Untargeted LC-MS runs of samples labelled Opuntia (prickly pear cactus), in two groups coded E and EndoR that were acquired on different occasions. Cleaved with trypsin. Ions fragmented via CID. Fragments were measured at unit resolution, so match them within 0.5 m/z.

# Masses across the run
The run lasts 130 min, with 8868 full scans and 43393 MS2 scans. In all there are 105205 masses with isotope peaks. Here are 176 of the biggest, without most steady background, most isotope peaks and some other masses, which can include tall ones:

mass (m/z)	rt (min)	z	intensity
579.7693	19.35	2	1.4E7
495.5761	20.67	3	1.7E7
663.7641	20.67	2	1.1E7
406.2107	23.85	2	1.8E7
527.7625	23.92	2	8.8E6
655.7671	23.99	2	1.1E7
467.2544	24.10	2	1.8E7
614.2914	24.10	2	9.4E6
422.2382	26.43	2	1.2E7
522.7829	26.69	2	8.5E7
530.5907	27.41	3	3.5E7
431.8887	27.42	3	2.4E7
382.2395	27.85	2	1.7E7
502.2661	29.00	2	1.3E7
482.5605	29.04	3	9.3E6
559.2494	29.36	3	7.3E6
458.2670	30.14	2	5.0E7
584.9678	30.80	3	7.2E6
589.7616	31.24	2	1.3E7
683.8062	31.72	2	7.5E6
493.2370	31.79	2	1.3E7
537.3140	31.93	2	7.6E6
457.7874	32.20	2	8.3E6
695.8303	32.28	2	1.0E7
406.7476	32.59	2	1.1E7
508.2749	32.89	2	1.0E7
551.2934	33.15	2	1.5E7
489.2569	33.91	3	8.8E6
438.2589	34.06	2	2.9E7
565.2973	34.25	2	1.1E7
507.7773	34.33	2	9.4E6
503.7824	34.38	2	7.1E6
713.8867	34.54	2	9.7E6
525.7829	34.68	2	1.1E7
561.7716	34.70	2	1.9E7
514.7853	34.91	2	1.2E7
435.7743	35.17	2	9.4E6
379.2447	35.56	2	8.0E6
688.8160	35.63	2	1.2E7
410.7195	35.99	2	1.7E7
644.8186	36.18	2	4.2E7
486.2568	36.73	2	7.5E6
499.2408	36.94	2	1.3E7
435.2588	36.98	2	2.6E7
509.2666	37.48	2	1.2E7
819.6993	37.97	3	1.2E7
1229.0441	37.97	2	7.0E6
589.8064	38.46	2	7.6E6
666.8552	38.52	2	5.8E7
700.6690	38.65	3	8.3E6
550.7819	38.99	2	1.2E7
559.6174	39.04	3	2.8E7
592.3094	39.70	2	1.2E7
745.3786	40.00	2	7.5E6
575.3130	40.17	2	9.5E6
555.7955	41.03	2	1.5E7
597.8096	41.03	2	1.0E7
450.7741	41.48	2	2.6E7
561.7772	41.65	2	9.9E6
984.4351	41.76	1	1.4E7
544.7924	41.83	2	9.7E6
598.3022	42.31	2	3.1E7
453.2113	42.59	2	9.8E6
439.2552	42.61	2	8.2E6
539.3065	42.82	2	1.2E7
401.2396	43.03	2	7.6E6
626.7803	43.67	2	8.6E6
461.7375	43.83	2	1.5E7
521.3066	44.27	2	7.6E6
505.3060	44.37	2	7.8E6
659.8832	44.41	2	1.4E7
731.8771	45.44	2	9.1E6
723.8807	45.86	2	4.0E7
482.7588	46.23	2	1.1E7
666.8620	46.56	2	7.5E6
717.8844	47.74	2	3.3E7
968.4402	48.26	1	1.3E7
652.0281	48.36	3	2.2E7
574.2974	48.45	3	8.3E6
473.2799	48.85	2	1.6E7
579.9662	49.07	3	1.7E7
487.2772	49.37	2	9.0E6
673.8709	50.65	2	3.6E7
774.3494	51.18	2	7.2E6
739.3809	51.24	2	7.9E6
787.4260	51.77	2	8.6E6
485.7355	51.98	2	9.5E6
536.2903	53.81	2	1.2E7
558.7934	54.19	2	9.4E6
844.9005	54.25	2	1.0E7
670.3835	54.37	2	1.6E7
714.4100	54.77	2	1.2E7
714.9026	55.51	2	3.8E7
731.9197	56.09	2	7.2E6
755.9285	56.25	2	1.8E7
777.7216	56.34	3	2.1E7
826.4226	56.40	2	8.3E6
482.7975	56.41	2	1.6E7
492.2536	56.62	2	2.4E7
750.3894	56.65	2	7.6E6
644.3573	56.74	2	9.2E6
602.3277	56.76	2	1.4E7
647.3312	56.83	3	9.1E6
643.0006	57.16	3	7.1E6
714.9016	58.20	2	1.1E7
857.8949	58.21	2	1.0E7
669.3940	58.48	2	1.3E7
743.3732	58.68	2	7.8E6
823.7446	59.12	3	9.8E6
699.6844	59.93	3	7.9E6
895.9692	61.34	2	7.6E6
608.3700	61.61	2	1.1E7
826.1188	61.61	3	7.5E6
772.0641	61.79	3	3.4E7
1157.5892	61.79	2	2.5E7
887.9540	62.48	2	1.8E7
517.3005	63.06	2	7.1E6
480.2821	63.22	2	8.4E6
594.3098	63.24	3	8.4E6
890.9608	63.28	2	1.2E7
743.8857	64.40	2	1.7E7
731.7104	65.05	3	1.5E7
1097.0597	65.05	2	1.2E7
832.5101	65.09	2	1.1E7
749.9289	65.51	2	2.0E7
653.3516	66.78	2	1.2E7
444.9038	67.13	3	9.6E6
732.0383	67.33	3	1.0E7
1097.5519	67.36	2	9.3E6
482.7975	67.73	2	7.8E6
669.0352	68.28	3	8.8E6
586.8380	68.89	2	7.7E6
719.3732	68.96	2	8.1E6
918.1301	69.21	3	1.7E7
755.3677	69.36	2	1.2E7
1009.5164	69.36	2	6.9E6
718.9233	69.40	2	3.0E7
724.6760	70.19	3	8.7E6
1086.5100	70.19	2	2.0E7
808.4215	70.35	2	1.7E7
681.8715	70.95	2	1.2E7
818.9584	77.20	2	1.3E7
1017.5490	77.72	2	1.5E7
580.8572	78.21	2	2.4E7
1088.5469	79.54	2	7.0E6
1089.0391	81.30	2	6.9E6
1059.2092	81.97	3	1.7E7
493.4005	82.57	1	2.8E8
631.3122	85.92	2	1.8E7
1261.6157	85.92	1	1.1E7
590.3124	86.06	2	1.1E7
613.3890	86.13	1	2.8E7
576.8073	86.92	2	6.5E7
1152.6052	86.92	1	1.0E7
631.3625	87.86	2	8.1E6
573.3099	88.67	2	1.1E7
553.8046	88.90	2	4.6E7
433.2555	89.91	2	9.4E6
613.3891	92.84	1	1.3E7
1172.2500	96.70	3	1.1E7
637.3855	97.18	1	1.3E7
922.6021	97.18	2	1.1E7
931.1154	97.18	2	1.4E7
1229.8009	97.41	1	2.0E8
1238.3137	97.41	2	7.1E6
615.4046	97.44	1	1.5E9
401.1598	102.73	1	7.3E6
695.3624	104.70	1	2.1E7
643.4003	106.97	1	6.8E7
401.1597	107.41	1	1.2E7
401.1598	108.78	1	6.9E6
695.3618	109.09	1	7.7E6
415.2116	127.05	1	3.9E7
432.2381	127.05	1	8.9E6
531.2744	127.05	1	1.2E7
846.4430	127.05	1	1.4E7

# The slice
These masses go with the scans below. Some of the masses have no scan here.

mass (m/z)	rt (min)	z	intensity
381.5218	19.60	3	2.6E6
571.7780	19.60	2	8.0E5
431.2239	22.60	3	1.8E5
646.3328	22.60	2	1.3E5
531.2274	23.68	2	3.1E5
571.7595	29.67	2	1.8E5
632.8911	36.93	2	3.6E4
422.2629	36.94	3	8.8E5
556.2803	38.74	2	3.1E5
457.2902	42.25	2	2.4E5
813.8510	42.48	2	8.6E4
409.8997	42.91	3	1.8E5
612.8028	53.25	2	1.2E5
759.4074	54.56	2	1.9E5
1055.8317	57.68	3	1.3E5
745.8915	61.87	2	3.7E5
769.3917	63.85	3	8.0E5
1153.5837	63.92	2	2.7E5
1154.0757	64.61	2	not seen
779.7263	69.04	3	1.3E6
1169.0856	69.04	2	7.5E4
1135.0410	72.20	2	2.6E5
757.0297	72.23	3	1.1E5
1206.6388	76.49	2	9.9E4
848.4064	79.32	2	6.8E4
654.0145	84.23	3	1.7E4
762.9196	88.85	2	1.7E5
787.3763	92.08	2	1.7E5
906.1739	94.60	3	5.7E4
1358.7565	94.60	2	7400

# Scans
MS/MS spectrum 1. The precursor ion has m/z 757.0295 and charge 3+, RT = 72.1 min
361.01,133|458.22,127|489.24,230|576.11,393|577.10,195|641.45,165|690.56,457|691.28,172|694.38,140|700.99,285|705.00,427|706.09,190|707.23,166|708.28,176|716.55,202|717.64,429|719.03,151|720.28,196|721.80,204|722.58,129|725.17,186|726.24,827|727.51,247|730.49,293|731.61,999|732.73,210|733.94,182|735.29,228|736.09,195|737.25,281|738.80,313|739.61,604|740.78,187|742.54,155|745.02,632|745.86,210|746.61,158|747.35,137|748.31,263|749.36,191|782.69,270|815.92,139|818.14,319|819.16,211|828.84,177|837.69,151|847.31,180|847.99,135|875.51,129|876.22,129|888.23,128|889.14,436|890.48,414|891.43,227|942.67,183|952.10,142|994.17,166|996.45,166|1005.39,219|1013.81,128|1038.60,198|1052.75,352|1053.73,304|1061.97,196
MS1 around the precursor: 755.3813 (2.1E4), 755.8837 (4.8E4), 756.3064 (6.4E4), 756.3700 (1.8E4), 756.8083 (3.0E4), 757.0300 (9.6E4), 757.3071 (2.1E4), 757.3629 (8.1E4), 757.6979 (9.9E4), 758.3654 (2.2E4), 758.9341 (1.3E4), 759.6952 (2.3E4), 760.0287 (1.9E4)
Top hit: SSDGETFEVEEAVALESQTIK
Match probability: 90%
Fragment assignments: 726.24 b(14) 2+, 690.56 b(13) 2+, 889.14 y(8), 705.00 y(6), 890.48 b(17) 2+, 576.11 y(5), 1052.75 b(20)-H2O 2+, 818.14 y(7), 782.69 b(15) 2+, 1005.39 b(19) 2+, 819.16 y(7) iso1, 1061.97 b(20) 2+, 577.10 y(5) iso1, 706.09 y(6) iso1, 847.31 b(16) 2+ or y(15) 2+, 952.10 b(9), 361.01 y(3)

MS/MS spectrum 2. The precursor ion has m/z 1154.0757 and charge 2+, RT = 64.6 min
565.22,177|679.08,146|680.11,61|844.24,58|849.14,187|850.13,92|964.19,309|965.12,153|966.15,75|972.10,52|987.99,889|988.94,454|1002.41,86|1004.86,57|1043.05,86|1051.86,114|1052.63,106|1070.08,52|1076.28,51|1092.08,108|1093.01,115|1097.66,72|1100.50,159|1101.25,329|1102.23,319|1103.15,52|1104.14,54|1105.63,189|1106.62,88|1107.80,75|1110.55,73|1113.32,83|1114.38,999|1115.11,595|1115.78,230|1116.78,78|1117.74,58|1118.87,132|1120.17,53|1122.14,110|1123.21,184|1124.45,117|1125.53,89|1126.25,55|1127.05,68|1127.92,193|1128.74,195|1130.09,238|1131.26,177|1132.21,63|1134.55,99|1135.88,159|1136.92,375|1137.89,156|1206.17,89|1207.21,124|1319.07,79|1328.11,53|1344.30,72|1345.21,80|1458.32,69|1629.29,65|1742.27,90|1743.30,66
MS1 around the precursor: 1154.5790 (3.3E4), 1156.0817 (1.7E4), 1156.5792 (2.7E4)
Top hit: GFQPGPYQLLGGGAN[Deamidated]AVNPGYTK
Match probability: 35%
Close rivals: another sequence or form (65%)
Fragment assignments: 987.99 y(20) 2+, 1101.25 b(10), 964.19 y(9), 849.14 y(8), 565.22 y(5), 965.12 y(9) iso1, 679.08 y(6), 1051.86 y(21) 2+, 1092.08 y(11), 850.13 y(8) iso1, 1206.17 y(13), 1458.32 b(15), 680.11 y(6) iso1

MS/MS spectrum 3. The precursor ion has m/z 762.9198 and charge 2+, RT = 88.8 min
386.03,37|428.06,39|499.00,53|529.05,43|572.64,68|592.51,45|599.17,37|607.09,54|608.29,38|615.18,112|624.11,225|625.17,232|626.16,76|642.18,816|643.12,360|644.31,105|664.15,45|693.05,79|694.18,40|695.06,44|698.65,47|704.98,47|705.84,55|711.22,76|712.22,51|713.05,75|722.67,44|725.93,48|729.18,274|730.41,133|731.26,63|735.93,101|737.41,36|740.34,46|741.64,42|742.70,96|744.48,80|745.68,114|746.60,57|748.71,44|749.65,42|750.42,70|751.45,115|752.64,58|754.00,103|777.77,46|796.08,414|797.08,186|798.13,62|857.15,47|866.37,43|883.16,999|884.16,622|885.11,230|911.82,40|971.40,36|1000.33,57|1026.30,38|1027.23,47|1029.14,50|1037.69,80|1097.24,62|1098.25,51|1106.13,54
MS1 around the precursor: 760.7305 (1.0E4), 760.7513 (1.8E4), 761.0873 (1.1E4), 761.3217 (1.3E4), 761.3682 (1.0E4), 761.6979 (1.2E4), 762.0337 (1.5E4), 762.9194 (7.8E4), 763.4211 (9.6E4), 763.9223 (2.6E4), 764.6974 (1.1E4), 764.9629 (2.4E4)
Top hit: no reliable match

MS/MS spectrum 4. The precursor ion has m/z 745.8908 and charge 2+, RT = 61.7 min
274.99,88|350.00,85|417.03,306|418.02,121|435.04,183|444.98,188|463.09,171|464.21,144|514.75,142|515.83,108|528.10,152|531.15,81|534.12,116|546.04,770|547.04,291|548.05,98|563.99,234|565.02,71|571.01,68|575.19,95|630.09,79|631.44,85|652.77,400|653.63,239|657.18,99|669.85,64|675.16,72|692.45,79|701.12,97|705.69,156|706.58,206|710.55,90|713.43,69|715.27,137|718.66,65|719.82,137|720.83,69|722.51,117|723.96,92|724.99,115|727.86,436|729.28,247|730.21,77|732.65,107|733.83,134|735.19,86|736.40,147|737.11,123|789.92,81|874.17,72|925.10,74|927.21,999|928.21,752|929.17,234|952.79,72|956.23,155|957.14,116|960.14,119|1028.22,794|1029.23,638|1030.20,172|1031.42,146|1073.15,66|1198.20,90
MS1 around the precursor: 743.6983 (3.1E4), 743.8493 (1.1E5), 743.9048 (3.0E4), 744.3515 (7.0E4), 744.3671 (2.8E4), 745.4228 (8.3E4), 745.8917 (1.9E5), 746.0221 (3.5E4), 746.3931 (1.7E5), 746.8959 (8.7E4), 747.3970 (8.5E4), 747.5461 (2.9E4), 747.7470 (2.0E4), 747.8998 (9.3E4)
Top hit: EYGITPEAVIEAAK
Match probability: 99%
Fragment assignments: 927.21 y(9), 1028.22 y(10), 546.04 b(5)-H2O, 928.21 y(9) iso1, 1029.23 y(10) iso1, 547.04 b(5)-H2O iso1, 563.99 b(5), 444.98 b(4)-H2O, 435.04 a(4), 463.09 b(4), 514.75 y(10) 2+, 960.14 b(9), 701.12 y(7), 1198.20 y(12), 274.99 b(2)-H2O, 350.00 b(3), 531.15 y(5), 630.09 y(6), 565.02 b(5) iso1, 571.01 y(11) 2+, 1073.15 b(10)

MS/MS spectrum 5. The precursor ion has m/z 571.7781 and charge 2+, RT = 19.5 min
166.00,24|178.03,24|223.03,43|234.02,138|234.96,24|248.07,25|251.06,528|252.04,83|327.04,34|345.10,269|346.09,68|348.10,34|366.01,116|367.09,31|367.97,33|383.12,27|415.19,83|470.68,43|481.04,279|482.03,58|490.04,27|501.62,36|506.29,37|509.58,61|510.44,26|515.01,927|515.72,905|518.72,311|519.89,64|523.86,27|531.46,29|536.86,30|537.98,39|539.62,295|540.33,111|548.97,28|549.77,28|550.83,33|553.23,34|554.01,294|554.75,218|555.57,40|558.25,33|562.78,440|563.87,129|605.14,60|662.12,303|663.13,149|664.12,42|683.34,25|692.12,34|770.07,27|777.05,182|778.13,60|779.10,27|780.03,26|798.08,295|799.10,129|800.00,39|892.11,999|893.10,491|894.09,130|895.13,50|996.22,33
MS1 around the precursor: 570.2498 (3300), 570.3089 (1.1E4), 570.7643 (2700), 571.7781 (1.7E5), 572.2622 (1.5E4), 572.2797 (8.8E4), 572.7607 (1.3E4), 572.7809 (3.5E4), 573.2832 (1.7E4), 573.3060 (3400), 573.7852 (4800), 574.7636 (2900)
Top hit: IHDDGPYPTK
Match probability: 99%
Fragment assignments: 892.11 y(8), 515.01 y(9) 2+, 251.06 b(2), 893.10 y(8) iso1, 562.78 precursor-H2O 2+, 662.12 y(6), 798.08 b(7), 481.04 b(4), 345.10 y(3), 777.05 y(7), 663.13 y(6) iso1, 799.10 b(7) iso1, 366.01 b(3), 778.13 y(7) iso1, 605.14 y(5), 482.03 b(4) iso1, 223.03 a(2), 537.98 b(5), 327.04 y(3)-H2O, 348.10 b(3)-H2O, 996.22 b(9), 367.09 b(3) iso1, 490.04 y(4)-H2O, 248.07 y(2)

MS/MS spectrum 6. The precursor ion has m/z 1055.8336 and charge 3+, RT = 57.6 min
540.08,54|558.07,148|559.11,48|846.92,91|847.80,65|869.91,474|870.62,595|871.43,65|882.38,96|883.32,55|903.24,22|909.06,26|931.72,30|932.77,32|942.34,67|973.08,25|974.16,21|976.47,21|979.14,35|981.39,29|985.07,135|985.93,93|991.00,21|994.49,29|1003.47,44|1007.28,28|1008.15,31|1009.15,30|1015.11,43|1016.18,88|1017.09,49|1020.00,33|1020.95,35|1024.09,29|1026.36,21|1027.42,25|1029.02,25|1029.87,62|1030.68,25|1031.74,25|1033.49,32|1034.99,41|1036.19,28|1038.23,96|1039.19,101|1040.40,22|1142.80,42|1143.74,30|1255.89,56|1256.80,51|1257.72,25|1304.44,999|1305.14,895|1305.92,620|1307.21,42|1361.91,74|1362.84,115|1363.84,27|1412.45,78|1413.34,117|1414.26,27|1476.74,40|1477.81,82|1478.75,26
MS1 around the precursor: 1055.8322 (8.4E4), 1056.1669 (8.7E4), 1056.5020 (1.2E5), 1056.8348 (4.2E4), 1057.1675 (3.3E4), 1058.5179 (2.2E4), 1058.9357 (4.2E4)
Top hit: VIETDPPEYC[Carbamidomethyl]VVAP[Oxidation]DTEIFC[Carbamidomethyl]EGEPVKR
Match probability: 25%
Close rivals: VIETDPPEYC[Carbamidomethyl]VVAPDTEIFC[Carbamidomethyl]EGEP[Oxidation]VKR (10%); another sequence or form (65%)
Fragment assignments for the first candidate: 1304.44 y(22) 2+, 558.07 b(5), 985.07 y(25) 3+, 882.38 y(15) 2+, 846.92 y(14) 2+, 559.11 b(5) iso1

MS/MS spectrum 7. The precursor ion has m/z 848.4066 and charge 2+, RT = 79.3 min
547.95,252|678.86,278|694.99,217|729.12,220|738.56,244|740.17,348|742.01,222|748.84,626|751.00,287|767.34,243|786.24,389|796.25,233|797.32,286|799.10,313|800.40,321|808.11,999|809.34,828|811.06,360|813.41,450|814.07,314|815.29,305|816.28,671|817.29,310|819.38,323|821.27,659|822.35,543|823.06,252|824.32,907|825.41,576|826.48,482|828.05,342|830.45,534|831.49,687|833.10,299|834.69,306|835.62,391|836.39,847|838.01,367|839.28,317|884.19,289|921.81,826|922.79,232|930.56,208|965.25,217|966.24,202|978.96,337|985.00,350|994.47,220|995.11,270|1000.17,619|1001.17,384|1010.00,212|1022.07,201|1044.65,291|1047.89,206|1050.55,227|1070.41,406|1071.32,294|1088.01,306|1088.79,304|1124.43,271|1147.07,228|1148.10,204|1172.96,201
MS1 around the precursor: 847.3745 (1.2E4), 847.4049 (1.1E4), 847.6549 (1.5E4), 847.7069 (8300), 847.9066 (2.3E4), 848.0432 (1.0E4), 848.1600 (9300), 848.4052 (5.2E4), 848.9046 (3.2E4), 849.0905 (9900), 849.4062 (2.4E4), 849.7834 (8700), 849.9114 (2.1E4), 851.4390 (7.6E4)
Top hit: YSLANFFGTFDASQK
Match probability: 90%
Fragment assignments: 839.28 precursor-H2O 2+, 796.25 y(7)

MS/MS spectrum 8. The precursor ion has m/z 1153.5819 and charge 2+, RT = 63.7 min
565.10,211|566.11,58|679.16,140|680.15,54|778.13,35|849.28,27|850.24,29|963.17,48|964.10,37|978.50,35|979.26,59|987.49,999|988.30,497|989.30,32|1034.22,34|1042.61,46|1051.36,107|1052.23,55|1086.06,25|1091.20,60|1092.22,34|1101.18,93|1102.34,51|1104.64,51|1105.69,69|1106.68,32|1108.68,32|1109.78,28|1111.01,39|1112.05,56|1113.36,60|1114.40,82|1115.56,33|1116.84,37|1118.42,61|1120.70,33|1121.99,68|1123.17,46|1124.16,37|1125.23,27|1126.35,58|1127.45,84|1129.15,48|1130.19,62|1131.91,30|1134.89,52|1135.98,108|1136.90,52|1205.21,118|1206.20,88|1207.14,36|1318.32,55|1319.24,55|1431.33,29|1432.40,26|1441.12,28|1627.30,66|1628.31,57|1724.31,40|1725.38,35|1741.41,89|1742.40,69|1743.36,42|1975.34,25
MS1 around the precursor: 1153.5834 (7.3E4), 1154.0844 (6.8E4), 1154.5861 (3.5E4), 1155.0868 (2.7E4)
Top hit: GFQPGPYQLLGGGANAVNPGYTK
Match probability: 99%
Fragment assignments: 987.49 y(20) 2+, 565.10 y(5), 679.16 y(6), 1205.21 y(13), 1051.36 y(21) 2+, 1101.18 b(10), 1741.41 b(18), 1206.20 y(13) iso1, 1742.40 b(18) iso1, 1091.20 y(11), 1319.24 y(14) iso1, 1318.32 y(14), 680.15 y(6) iso1, 1102.34 b(10) iso1, 963.17 y(9), 964.10 y(9) iso1, 778.13 y(7), 1092.22 y(11) iso1, 1034.22 y(10), 849.28 y(8)

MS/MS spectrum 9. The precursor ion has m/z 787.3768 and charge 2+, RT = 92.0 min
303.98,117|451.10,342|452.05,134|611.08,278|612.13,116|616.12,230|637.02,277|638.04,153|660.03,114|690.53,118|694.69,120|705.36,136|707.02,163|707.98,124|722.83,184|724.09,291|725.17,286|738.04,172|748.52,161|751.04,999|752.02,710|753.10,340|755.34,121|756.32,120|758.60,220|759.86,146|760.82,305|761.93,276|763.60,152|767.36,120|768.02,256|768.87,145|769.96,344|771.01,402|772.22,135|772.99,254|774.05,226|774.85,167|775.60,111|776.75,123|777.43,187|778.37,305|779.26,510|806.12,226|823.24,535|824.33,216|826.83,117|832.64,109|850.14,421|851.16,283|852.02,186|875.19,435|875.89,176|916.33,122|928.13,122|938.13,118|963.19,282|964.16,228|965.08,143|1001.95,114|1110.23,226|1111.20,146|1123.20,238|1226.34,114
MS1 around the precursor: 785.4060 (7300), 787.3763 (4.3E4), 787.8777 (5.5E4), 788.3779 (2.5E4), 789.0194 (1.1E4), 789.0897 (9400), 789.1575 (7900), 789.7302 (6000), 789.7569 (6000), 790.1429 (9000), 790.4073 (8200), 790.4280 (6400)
Top hit: DAYNFLVNWFER
Match probability: 99%
Fragment assignments: 751.04 y(5), 823.24 b(7), 850.14 y(6), 451.10 y(3), 778.37 precursor-H2O 2+, 724.09 b(6), 851.16 y(6) iso1, 963.19 y(7), 611.08 b(5), 637.02 y(4), 1123.20 b(9), 1110.23 y(8), 806.12 b(7)-NH3, 824.33 b(7) iso1, 707.02 b(6)-NH3, 638.04 y(4) iso1, 1111.20 y(8) iso1, 452.05 y(3) iso1, 303.98 y(2), 612.13 b(5) iso1

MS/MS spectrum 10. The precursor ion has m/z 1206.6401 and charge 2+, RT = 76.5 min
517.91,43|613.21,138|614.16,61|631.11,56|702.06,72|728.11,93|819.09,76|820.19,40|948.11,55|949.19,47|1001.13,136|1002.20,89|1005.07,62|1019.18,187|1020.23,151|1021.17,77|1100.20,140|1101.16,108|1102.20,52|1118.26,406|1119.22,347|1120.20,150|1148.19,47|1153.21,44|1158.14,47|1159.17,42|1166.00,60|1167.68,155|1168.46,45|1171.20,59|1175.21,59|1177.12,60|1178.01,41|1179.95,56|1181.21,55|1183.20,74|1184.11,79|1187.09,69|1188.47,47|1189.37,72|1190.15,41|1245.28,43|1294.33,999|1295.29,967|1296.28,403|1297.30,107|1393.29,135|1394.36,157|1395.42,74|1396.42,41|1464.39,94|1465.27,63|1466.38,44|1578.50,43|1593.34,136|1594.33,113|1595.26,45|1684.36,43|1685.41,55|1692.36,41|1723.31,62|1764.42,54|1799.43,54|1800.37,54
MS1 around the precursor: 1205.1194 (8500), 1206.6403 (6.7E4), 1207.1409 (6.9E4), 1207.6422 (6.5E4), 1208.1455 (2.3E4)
Top hit: SYADVIAVEAVPIDQIDPAAVQK
Match probability: 70%
Close rivals: another sequence or form (30%)
Fragment assignments: 1294.33 y(12), 1295.29 y(12) iso1, 1118.26 b(11), 1119.22 b(11) iso1, 1019.18 b(10), 1020.23 b(10) iso1, 1100.20 b(11)-H2O, 613.21 y(6), 1001.13 b(10)-H2O, 1393.29 y(13), 1101.16 b(11)-H2O iso1, 1464.39 y(14), 728.11 y(7), 1002.20 b(10)-H2O iso1, 819.09 b(8), 702.06 b(7)-H2O, 1465.27 y(14) iso1, 614.16 y(6) iso1, 631.11 b(6)-H2O, 948.11 b(9), 1800.37 b(17) iso1, 1799.43 b(17), 517.91 b(5)-H2O, 820.19 b(8) iso1

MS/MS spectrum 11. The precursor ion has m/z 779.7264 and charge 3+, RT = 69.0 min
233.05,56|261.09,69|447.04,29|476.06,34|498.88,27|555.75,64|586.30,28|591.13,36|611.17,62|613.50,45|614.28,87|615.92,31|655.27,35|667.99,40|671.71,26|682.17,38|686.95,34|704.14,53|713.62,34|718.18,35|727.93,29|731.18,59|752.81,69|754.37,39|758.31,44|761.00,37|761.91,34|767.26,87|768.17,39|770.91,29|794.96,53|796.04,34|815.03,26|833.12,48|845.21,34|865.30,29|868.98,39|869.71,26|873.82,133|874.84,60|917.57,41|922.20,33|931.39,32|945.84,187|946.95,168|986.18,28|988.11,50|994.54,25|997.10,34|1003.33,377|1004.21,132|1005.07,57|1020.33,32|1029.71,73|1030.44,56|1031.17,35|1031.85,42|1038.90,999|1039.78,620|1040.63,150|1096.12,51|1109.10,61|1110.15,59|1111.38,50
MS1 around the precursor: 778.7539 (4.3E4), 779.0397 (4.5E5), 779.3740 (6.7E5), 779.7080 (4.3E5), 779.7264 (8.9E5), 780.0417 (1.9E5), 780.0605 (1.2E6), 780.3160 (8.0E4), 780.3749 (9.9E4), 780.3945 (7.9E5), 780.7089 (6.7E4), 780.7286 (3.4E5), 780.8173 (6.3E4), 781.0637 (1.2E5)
Top hit: FLADGSGTYTHALGLELDLSEK
Match probability: 99%
Fragment assignments: 1038.90 y(20) 2+, 1003.33 y(9) or y(19) 2+, 945.84 y(18) 2+, 873.82 y(16) 2+ or b(17) 2+, 261.09 b(2), 752.81 b(15) 2+, 233.05 a(2), 794.96 y(14) 2+, 917.57 y(17) 2+, 931.39 b(18) 2+, 447.04 b(4)

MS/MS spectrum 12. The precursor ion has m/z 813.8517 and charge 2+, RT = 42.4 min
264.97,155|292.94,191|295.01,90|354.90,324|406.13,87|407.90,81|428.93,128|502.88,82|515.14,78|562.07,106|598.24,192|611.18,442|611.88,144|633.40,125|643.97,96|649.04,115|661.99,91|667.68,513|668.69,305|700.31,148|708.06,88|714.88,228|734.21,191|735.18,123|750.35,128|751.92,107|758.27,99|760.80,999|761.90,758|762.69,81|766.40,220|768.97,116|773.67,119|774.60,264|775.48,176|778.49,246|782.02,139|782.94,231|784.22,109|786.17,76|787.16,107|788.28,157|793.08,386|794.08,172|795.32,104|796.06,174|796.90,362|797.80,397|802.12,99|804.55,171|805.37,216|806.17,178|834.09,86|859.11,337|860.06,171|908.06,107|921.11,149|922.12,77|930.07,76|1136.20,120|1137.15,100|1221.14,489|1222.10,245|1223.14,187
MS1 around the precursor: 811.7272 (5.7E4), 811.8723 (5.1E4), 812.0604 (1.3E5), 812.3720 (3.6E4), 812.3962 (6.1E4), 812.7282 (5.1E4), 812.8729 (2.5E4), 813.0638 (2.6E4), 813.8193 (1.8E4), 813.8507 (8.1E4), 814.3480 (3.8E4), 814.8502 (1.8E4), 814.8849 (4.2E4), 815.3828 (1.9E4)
Top hit: YELPTDDPDYENR
Match probability: 90%
Fragment assignments: 667.68 y(11) 2+, 1221.14 y(10), 611.18 y(10) 2+, 793.08 y(6), 1222.10 y(10) iso1, 292.94 b(2), 794.08 y(6) iso1, 804.55 precursor-H2O 2+, 264.97 a(2), 908.06 y(7), 406.13 b(3), 834.09 b(7), 502.88 b(4)

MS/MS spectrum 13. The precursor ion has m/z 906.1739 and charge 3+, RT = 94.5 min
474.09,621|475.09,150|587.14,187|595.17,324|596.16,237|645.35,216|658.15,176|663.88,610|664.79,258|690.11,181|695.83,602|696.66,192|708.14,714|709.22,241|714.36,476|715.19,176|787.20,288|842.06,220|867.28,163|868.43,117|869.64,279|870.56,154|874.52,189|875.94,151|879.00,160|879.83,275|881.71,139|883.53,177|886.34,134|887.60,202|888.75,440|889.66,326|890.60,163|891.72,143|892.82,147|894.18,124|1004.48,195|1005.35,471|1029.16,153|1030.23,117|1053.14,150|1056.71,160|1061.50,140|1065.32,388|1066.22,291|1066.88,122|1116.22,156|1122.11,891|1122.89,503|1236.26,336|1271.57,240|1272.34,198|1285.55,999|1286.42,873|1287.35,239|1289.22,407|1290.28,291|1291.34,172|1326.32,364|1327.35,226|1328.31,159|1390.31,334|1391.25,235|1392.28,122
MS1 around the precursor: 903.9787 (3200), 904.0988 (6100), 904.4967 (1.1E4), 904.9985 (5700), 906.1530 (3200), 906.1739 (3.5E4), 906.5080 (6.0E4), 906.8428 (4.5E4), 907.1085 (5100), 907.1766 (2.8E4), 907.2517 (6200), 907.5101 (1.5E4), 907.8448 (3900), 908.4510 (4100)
Top hit: SPSPLLLPAQDAVTPLSELEAIDLVK
Match probability: 90%
Fragment assignments: 1285.55 b(25) 2+, 1122.11 b(22) 2+, 708.14 b(7), 474.09 y(4), 663.88 y(12) 2+, 695.83 b(14) 2+, 714.36 y(13) 2+, 1005.35 y(19) 2+, 1065.32 b(21) 2+, 1326.32 y(12), 1236.26 b(24) 2+, 1390.31 b(14), 595.17 b(6), 787.20 y(7), 709.22 b(7) iso1, 1391.25 b(14) iso1, 1327.35 y(12) iso1, 645.35 b(13) 2+, 1004.48 b(10), 587.14 y(5), 690.11 b(7)-H2O, 658.15 y(6), 1116.22 y(10), 1029.16 y(9), 475.09 y(4) iso1, 1061.50 y(20) 2+, 1030.23 y(9) iso1

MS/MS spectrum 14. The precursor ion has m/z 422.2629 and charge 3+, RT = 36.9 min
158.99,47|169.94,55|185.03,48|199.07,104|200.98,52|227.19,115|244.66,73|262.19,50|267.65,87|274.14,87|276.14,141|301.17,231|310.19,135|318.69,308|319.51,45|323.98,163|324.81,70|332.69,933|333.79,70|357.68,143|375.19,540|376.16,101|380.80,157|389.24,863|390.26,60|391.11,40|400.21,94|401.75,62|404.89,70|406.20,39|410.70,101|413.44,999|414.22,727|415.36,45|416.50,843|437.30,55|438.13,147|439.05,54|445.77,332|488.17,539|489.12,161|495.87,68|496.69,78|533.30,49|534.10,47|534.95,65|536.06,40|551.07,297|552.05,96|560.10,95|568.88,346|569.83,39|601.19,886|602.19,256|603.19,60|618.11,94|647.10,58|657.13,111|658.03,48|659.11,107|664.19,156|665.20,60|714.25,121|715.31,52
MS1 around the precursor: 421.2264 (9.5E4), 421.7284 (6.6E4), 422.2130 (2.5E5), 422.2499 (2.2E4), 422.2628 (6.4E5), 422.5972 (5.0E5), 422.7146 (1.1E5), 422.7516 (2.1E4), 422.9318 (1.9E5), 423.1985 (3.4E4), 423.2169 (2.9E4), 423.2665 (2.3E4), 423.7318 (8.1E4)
Top hit: KGDHLILITVR
Match probability: 99%
Fragment assignments: 332.69 b(6) 2+, 601.19 y(5), 389.24 b(7) 2+, 416.50 precursor-H2O 3+, 375.19 y(3), 488.17 y(4), 568.88 y(10) 2+, 445.77 b(8) 2+, 551.07 b(5), 602.19 y(5) iso1, 301.17 y(5) 2+ or b(3), 489.12 y(4) iso1, 664.19 b(6), 438.13 b(4), 357.68 y(6) 2+, 276.14 b(5) 2+, 714.25 y(6), 376.16 y(3) iso1, 552.05 b(5) iso1, 274.14 y(2), 665.20 b(6) iso1, 439.05 b(4) iso1, 715.31 y(6) iso1

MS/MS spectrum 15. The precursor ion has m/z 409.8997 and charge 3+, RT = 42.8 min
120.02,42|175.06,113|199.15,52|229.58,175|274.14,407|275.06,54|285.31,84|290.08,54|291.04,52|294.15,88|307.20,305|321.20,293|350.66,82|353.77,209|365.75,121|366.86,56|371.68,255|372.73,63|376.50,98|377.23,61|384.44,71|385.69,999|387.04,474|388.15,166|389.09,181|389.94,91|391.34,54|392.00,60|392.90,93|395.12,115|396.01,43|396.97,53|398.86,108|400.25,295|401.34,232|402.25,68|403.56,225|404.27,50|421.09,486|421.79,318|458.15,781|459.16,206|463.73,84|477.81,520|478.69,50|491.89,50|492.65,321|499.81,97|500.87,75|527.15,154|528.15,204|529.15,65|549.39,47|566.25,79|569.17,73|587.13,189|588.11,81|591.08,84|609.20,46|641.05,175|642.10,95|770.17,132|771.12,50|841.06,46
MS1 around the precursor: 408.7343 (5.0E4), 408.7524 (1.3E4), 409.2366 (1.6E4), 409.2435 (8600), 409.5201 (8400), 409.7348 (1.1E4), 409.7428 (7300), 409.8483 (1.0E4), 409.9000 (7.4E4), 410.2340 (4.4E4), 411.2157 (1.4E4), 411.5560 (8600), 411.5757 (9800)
Top hit: IHGGYLEAIVR
Match probability: 99%
Fragment assignments: 385.69 b(7) 2+, 458.15 y(4), 477.81 b(9) 2+, 421.09 b(8) 2+, 387.04 y(3), 274.14 y(2), 321.20 b(6) 2+, 459.16 y(4) iso1, 528.15 b(5), 587.13 y(5), 229.58 y(4) 2+, 641.05 b(6), 388.15 y(3) iso1, 527.15 b(10) 2+, 770.17 b(7), 175.06 y(1), 376.50 b(7)-H2O 2+, 642.10 b(6) iso1, 294.15 y(5) 2+, 350.66 y(6) 2+, 588.11 y(5) iso1, 569.17 y(5)-H2O, 529.15 b(5) iso1, 771.12 b(7) iso1

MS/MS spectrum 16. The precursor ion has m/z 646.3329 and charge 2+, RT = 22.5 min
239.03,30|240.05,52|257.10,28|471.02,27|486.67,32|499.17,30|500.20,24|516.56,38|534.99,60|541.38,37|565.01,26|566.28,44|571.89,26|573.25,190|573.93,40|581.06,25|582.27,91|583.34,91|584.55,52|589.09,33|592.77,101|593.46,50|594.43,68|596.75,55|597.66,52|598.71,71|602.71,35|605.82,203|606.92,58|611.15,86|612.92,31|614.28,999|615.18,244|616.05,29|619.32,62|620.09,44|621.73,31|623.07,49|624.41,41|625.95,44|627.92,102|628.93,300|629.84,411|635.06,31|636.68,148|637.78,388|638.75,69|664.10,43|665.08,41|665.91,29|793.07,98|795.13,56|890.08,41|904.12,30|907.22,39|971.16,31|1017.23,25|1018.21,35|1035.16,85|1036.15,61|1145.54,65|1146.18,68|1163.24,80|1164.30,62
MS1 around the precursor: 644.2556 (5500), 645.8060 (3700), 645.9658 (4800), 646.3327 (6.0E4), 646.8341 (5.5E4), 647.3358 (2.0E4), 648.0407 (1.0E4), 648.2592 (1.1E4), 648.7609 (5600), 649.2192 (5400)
Top hit: KQEIEEM[Oxidation]LQK
Match probability: 99%
Fragment assignments: 573.25 b(9) 2+ or y(9)-H2O 2+, 627.92 b(5), 793.07 y(6), 582.27 y(9) 2+, 611.15 b(5)-NH3, 1035.16 y(8), 1163.24 y(9), 1146.18 y(9)-NH3, 1164.30 y(9) iso1, 1036.15 y(8) iso1, 534.99 y(4), 664.10 y(5), 1018.21 y(8)-NH3, 239.03 b(2)-H2O, 904.12 b(7), 499.17 b(4), 471.02 a(4)

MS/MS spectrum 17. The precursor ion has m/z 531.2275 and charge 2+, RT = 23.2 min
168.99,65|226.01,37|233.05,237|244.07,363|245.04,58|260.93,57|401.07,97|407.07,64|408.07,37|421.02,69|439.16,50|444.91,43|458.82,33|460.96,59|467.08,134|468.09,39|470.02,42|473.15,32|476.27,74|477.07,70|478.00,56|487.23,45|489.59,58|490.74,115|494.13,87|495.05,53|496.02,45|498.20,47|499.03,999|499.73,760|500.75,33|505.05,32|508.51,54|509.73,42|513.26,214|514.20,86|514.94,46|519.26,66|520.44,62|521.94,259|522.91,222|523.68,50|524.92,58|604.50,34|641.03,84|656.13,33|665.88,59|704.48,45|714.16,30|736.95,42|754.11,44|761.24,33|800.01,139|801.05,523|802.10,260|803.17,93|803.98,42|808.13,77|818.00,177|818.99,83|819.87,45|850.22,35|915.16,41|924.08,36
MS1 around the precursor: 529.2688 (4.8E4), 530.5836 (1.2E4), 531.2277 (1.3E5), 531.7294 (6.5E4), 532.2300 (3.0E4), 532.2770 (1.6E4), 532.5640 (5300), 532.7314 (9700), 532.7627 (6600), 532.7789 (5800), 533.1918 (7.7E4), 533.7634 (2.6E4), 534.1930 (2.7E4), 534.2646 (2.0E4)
Top hit: M[Oxidation]IC[Carbamidomethyl]M[Oxidation]SYPK
Match probability: 99%
Fragment assignments: 801.05 y(6), 244.07 y(2), 802.10 y(6) iso1, 521.94 precursor-H2O 2+, 233.05 a(2), 818.00 b(6), 800.01 b(6)-H2O, 401.07 y(6) 2+, 494.13 y(4), 641.03 y(5), 818.99 b(6) iso1, 421.02 b(3), 407.07 y(3), 260.93 b(2), 915.16 b(7), 226.01 y(2)-H2O

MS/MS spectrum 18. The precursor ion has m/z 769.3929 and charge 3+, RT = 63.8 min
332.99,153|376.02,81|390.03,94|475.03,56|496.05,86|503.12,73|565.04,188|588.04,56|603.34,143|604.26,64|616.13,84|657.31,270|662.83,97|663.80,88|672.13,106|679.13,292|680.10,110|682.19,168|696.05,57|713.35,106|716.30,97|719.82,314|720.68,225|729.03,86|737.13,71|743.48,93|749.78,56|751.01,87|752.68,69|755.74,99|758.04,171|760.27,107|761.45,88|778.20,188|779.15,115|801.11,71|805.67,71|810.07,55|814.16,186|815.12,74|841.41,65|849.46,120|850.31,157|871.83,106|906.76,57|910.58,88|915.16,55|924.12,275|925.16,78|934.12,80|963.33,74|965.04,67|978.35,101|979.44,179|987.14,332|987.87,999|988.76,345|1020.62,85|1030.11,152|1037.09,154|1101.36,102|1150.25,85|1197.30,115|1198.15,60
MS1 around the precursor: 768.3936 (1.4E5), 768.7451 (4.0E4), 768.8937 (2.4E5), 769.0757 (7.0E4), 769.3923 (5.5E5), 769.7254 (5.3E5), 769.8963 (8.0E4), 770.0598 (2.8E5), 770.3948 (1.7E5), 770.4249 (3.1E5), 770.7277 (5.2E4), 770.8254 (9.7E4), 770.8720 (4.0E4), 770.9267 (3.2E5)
The same neutral mass as scan 8, at another charge and at about the same time. Shared peaks include that scan's b(10), y(5), y(6), y(7), y(8), y(9) and y(20) 2+.
Top hit: GFQPGPYQLLGGGANAVNPGYTK
Match probability: 90%
Fragment assignments: 987.87 y(20) 2+, 679.13 y(6), 565.04 y(5), 778.20 y(7), 814.16 b(17) 2+, 332.99 b(3), 1030.11 b(21) 2+, 603.34 y(13) 2+, 849.46 y(8), 779.15 y(7) iso1, 680.10 y(6) iso1, 760.27 y(7)-H2O, 672.13 b(14) 2+, 1101.36 b(10), 755.74 b(16)-H2O 2+, 716.30 y(15) 2+, 910.58 y(18) 2+, 729.03 b(7)-H2O or b(15) 2+, 963.33 y(9)

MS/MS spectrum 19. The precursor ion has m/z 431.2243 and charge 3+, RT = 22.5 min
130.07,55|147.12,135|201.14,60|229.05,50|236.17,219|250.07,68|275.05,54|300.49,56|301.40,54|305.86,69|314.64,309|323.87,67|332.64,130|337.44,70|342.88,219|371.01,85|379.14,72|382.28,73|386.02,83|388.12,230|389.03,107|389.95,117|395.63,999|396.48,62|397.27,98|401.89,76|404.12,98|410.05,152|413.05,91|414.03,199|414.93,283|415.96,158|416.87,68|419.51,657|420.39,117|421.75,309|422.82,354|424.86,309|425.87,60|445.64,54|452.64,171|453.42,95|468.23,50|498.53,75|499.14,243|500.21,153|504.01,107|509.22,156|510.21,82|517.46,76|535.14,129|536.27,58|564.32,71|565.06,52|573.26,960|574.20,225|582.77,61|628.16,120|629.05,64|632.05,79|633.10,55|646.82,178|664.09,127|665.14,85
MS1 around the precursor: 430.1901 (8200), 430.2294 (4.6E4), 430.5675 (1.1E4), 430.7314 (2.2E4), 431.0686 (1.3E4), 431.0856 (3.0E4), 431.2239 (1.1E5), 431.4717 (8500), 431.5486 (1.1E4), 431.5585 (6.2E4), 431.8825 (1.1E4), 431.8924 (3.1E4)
Same neutral mass as scan 16, at another charge and at about the same time. Recurring here: scan 16's b(4), b(5) and y(4).
Top hit: KQEIEEM[Oxidation]LQK
Match probability: 99%
Fragment assignments: 573.26 b(9) 2+, 314.64 b(5) 2+, 499.14 b(4), 388.12 y(3), 452.64 b(7) 2+, 509.22 b(8) 2+ or y(8)-H2O 2+, 147.12 y(1), 332.64 y(5) 2+, 535.14 y(4), 628.16 b(5), 397.27 y(6) 2+, 386.02 b(3), 379.14 b(6) 2+, 629.05 b(5) iso1, 536.27 y(4) iso1, 275.05 y(2), 229.05 a(2)

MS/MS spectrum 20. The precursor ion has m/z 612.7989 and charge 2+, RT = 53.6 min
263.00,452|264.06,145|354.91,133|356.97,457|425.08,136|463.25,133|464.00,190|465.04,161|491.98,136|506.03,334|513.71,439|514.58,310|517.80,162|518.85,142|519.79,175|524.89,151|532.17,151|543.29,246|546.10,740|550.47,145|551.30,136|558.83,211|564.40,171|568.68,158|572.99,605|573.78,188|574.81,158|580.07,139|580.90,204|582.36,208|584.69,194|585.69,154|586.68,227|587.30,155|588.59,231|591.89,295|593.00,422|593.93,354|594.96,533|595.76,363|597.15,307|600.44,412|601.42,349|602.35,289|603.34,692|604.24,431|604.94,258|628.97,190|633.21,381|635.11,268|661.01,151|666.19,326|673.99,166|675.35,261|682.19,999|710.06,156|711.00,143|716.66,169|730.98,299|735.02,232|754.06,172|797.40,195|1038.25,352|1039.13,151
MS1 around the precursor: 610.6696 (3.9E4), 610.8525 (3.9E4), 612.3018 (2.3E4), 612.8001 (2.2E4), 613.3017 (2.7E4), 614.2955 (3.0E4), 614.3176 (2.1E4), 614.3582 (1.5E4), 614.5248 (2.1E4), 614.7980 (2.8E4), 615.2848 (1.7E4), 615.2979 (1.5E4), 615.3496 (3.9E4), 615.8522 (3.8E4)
Top hit: SVDQLWADYK
Match probability: 80%
Close rivals: another sequence or form (20%)
Fragment assignments: 682.19 y(5), 1038.25 y(8), 543.29 b(5), 519.79 y(8) 2+, 1039.13 y(8) iso1, 425.08 y(3)

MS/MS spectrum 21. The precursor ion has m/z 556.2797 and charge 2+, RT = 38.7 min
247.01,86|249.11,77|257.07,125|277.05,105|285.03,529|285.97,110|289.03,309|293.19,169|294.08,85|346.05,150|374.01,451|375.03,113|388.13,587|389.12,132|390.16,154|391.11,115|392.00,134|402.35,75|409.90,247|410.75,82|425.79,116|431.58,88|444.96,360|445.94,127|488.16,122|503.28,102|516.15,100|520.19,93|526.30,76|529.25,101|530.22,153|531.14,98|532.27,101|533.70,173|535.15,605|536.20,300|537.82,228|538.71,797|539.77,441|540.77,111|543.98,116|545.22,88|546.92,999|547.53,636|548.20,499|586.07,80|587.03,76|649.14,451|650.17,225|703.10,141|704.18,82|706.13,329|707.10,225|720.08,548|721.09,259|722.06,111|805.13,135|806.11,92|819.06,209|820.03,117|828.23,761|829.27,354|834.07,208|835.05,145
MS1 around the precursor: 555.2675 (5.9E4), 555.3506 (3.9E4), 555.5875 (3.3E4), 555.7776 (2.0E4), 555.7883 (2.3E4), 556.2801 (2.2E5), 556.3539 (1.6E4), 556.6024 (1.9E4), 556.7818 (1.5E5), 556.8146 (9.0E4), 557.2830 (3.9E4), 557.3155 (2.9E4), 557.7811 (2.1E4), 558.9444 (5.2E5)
Top hit: EYVANFVNR
Match probability: 99%
Fragment assignments: 546.92 precursor-H2O 2+, 535.15 y(4), 388.13 y(3), 720.08 y(6), 649.14 y(5), 374.01 b(3)-H2O, 706.13 b(6)-H2O, 289.03 y(2), 721.09 y(6) iso1, 650.17 y(5) iso1, 392.00 b(3), 389.12 y(3) iso1, 375.03 b(3)-H2O iso1

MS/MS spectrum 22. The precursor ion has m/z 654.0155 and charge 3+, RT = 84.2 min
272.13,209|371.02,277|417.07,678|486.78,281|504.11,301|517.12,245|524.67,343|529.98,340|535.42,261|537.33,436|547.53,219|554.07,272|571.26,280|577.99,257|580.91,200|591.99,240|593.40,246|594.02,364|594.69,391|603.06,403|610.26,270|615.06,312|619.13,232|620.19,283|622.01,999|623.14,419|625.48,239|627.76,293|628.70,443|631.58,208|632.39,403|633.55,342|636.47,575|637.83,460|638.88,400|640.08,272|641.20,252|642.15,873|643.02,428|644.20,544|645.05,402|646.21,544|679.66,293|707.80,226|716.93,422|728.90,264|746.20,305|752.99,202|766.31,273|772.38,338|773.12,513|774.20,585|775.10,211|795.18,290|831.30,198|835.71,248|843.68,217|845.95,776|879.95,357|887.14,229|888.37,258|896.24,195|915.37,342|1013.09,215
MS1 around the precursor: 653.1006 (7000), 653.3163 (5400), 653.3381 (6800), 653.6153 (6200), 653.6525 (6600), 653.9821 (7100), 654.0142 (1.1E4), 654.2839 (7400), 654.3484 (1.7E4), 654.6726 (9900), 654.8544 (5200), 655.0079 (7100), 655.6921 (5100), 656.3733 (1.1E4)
Top hit: GLVFEDLLDQGGLVEVEK
Match probability: 80%
Close rivals: another sequence or form (20%)
Fragment assignments: 845.95 y(15) 2+, 417.07 b(4), 774.20 b(7), 773.12 y(7), 537.33 y(10) 2+, 603.06 y(5), 594.69 b(11) 2+, 772.38 y(14) 2+, 504.11 y(4), 679.66 b(13) 2+, 728.90 b(14) 2+, 707.80 y(13) 2+, 775.10 b(7) iso1

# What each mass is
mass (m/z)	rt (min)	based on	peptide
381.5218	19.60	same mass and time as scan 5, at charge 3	IHDDGPYPTK
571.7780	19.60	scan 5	IHDDGPYPTK
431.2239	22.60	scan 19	KQEIEEM[Oxidation]LQK
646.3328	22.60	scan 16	KQEIEEM[Oxidation]LQK
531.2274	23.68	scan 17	M[Oxidation]IC[Carbamidomethyl]M[Oxidation]SYPK
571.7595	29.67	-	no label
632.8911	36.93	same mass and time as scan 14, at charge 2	KGDHLILITVR
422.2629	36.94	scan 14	KGDHLILITVR
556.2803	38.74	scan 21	EYVANFVNR
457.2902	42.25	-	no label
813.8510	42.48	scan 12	YELPTDDPDYENR
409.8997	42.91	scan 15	IHGGYLEAIVR
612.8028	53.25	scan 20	SVDQLWADYK (uncertain)
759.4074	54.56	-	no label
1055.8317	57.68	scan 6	VIETDPPEYC[Carbamidomethyl]VVAP[Oxidation]DTEIFC[Carbamidomethyl]EGEPVKR (only a guess)
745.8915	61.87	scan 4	EYGITPEAVIEAAK
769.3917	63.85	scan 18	GFQPGPYQLLGGGANAVNPGYTK
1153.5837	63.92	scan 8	GFQPGPYQLLGGGANAVNPGYTK
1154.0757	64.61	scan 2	GFQPGPYQLLGGGAN[Deamidated]AVNPGYTK (only a guess)
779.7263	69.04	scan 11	FLADGSGTYTHALGLELDLSEK
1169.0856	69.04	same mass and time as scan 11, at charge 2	FLADGSGTYTHALGLELDLSEK
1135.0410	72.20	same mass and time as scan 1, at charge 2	SSDGETFEVEEAVALESQTIK
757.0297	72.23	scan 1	SSDGETFEVEEAVALESQTIK
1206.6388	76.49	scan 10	SYADVIAVEAVPIDQIDPAAVQK (uncertain)
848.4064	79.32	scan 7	YSLANFFGTFDASQK
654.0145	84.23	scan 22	GLVFEDLLDQGGLVEVEK (uncertain)
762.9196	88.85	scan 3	no label
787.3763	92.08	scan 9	DAYNFLVNWFER
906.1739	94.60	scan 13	SPSPLLLPAQDAVTPLSELEAIDLVK
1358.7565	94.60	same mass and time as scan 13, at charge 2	SPSPLLLPAQDAVTPLSELEAIDLVK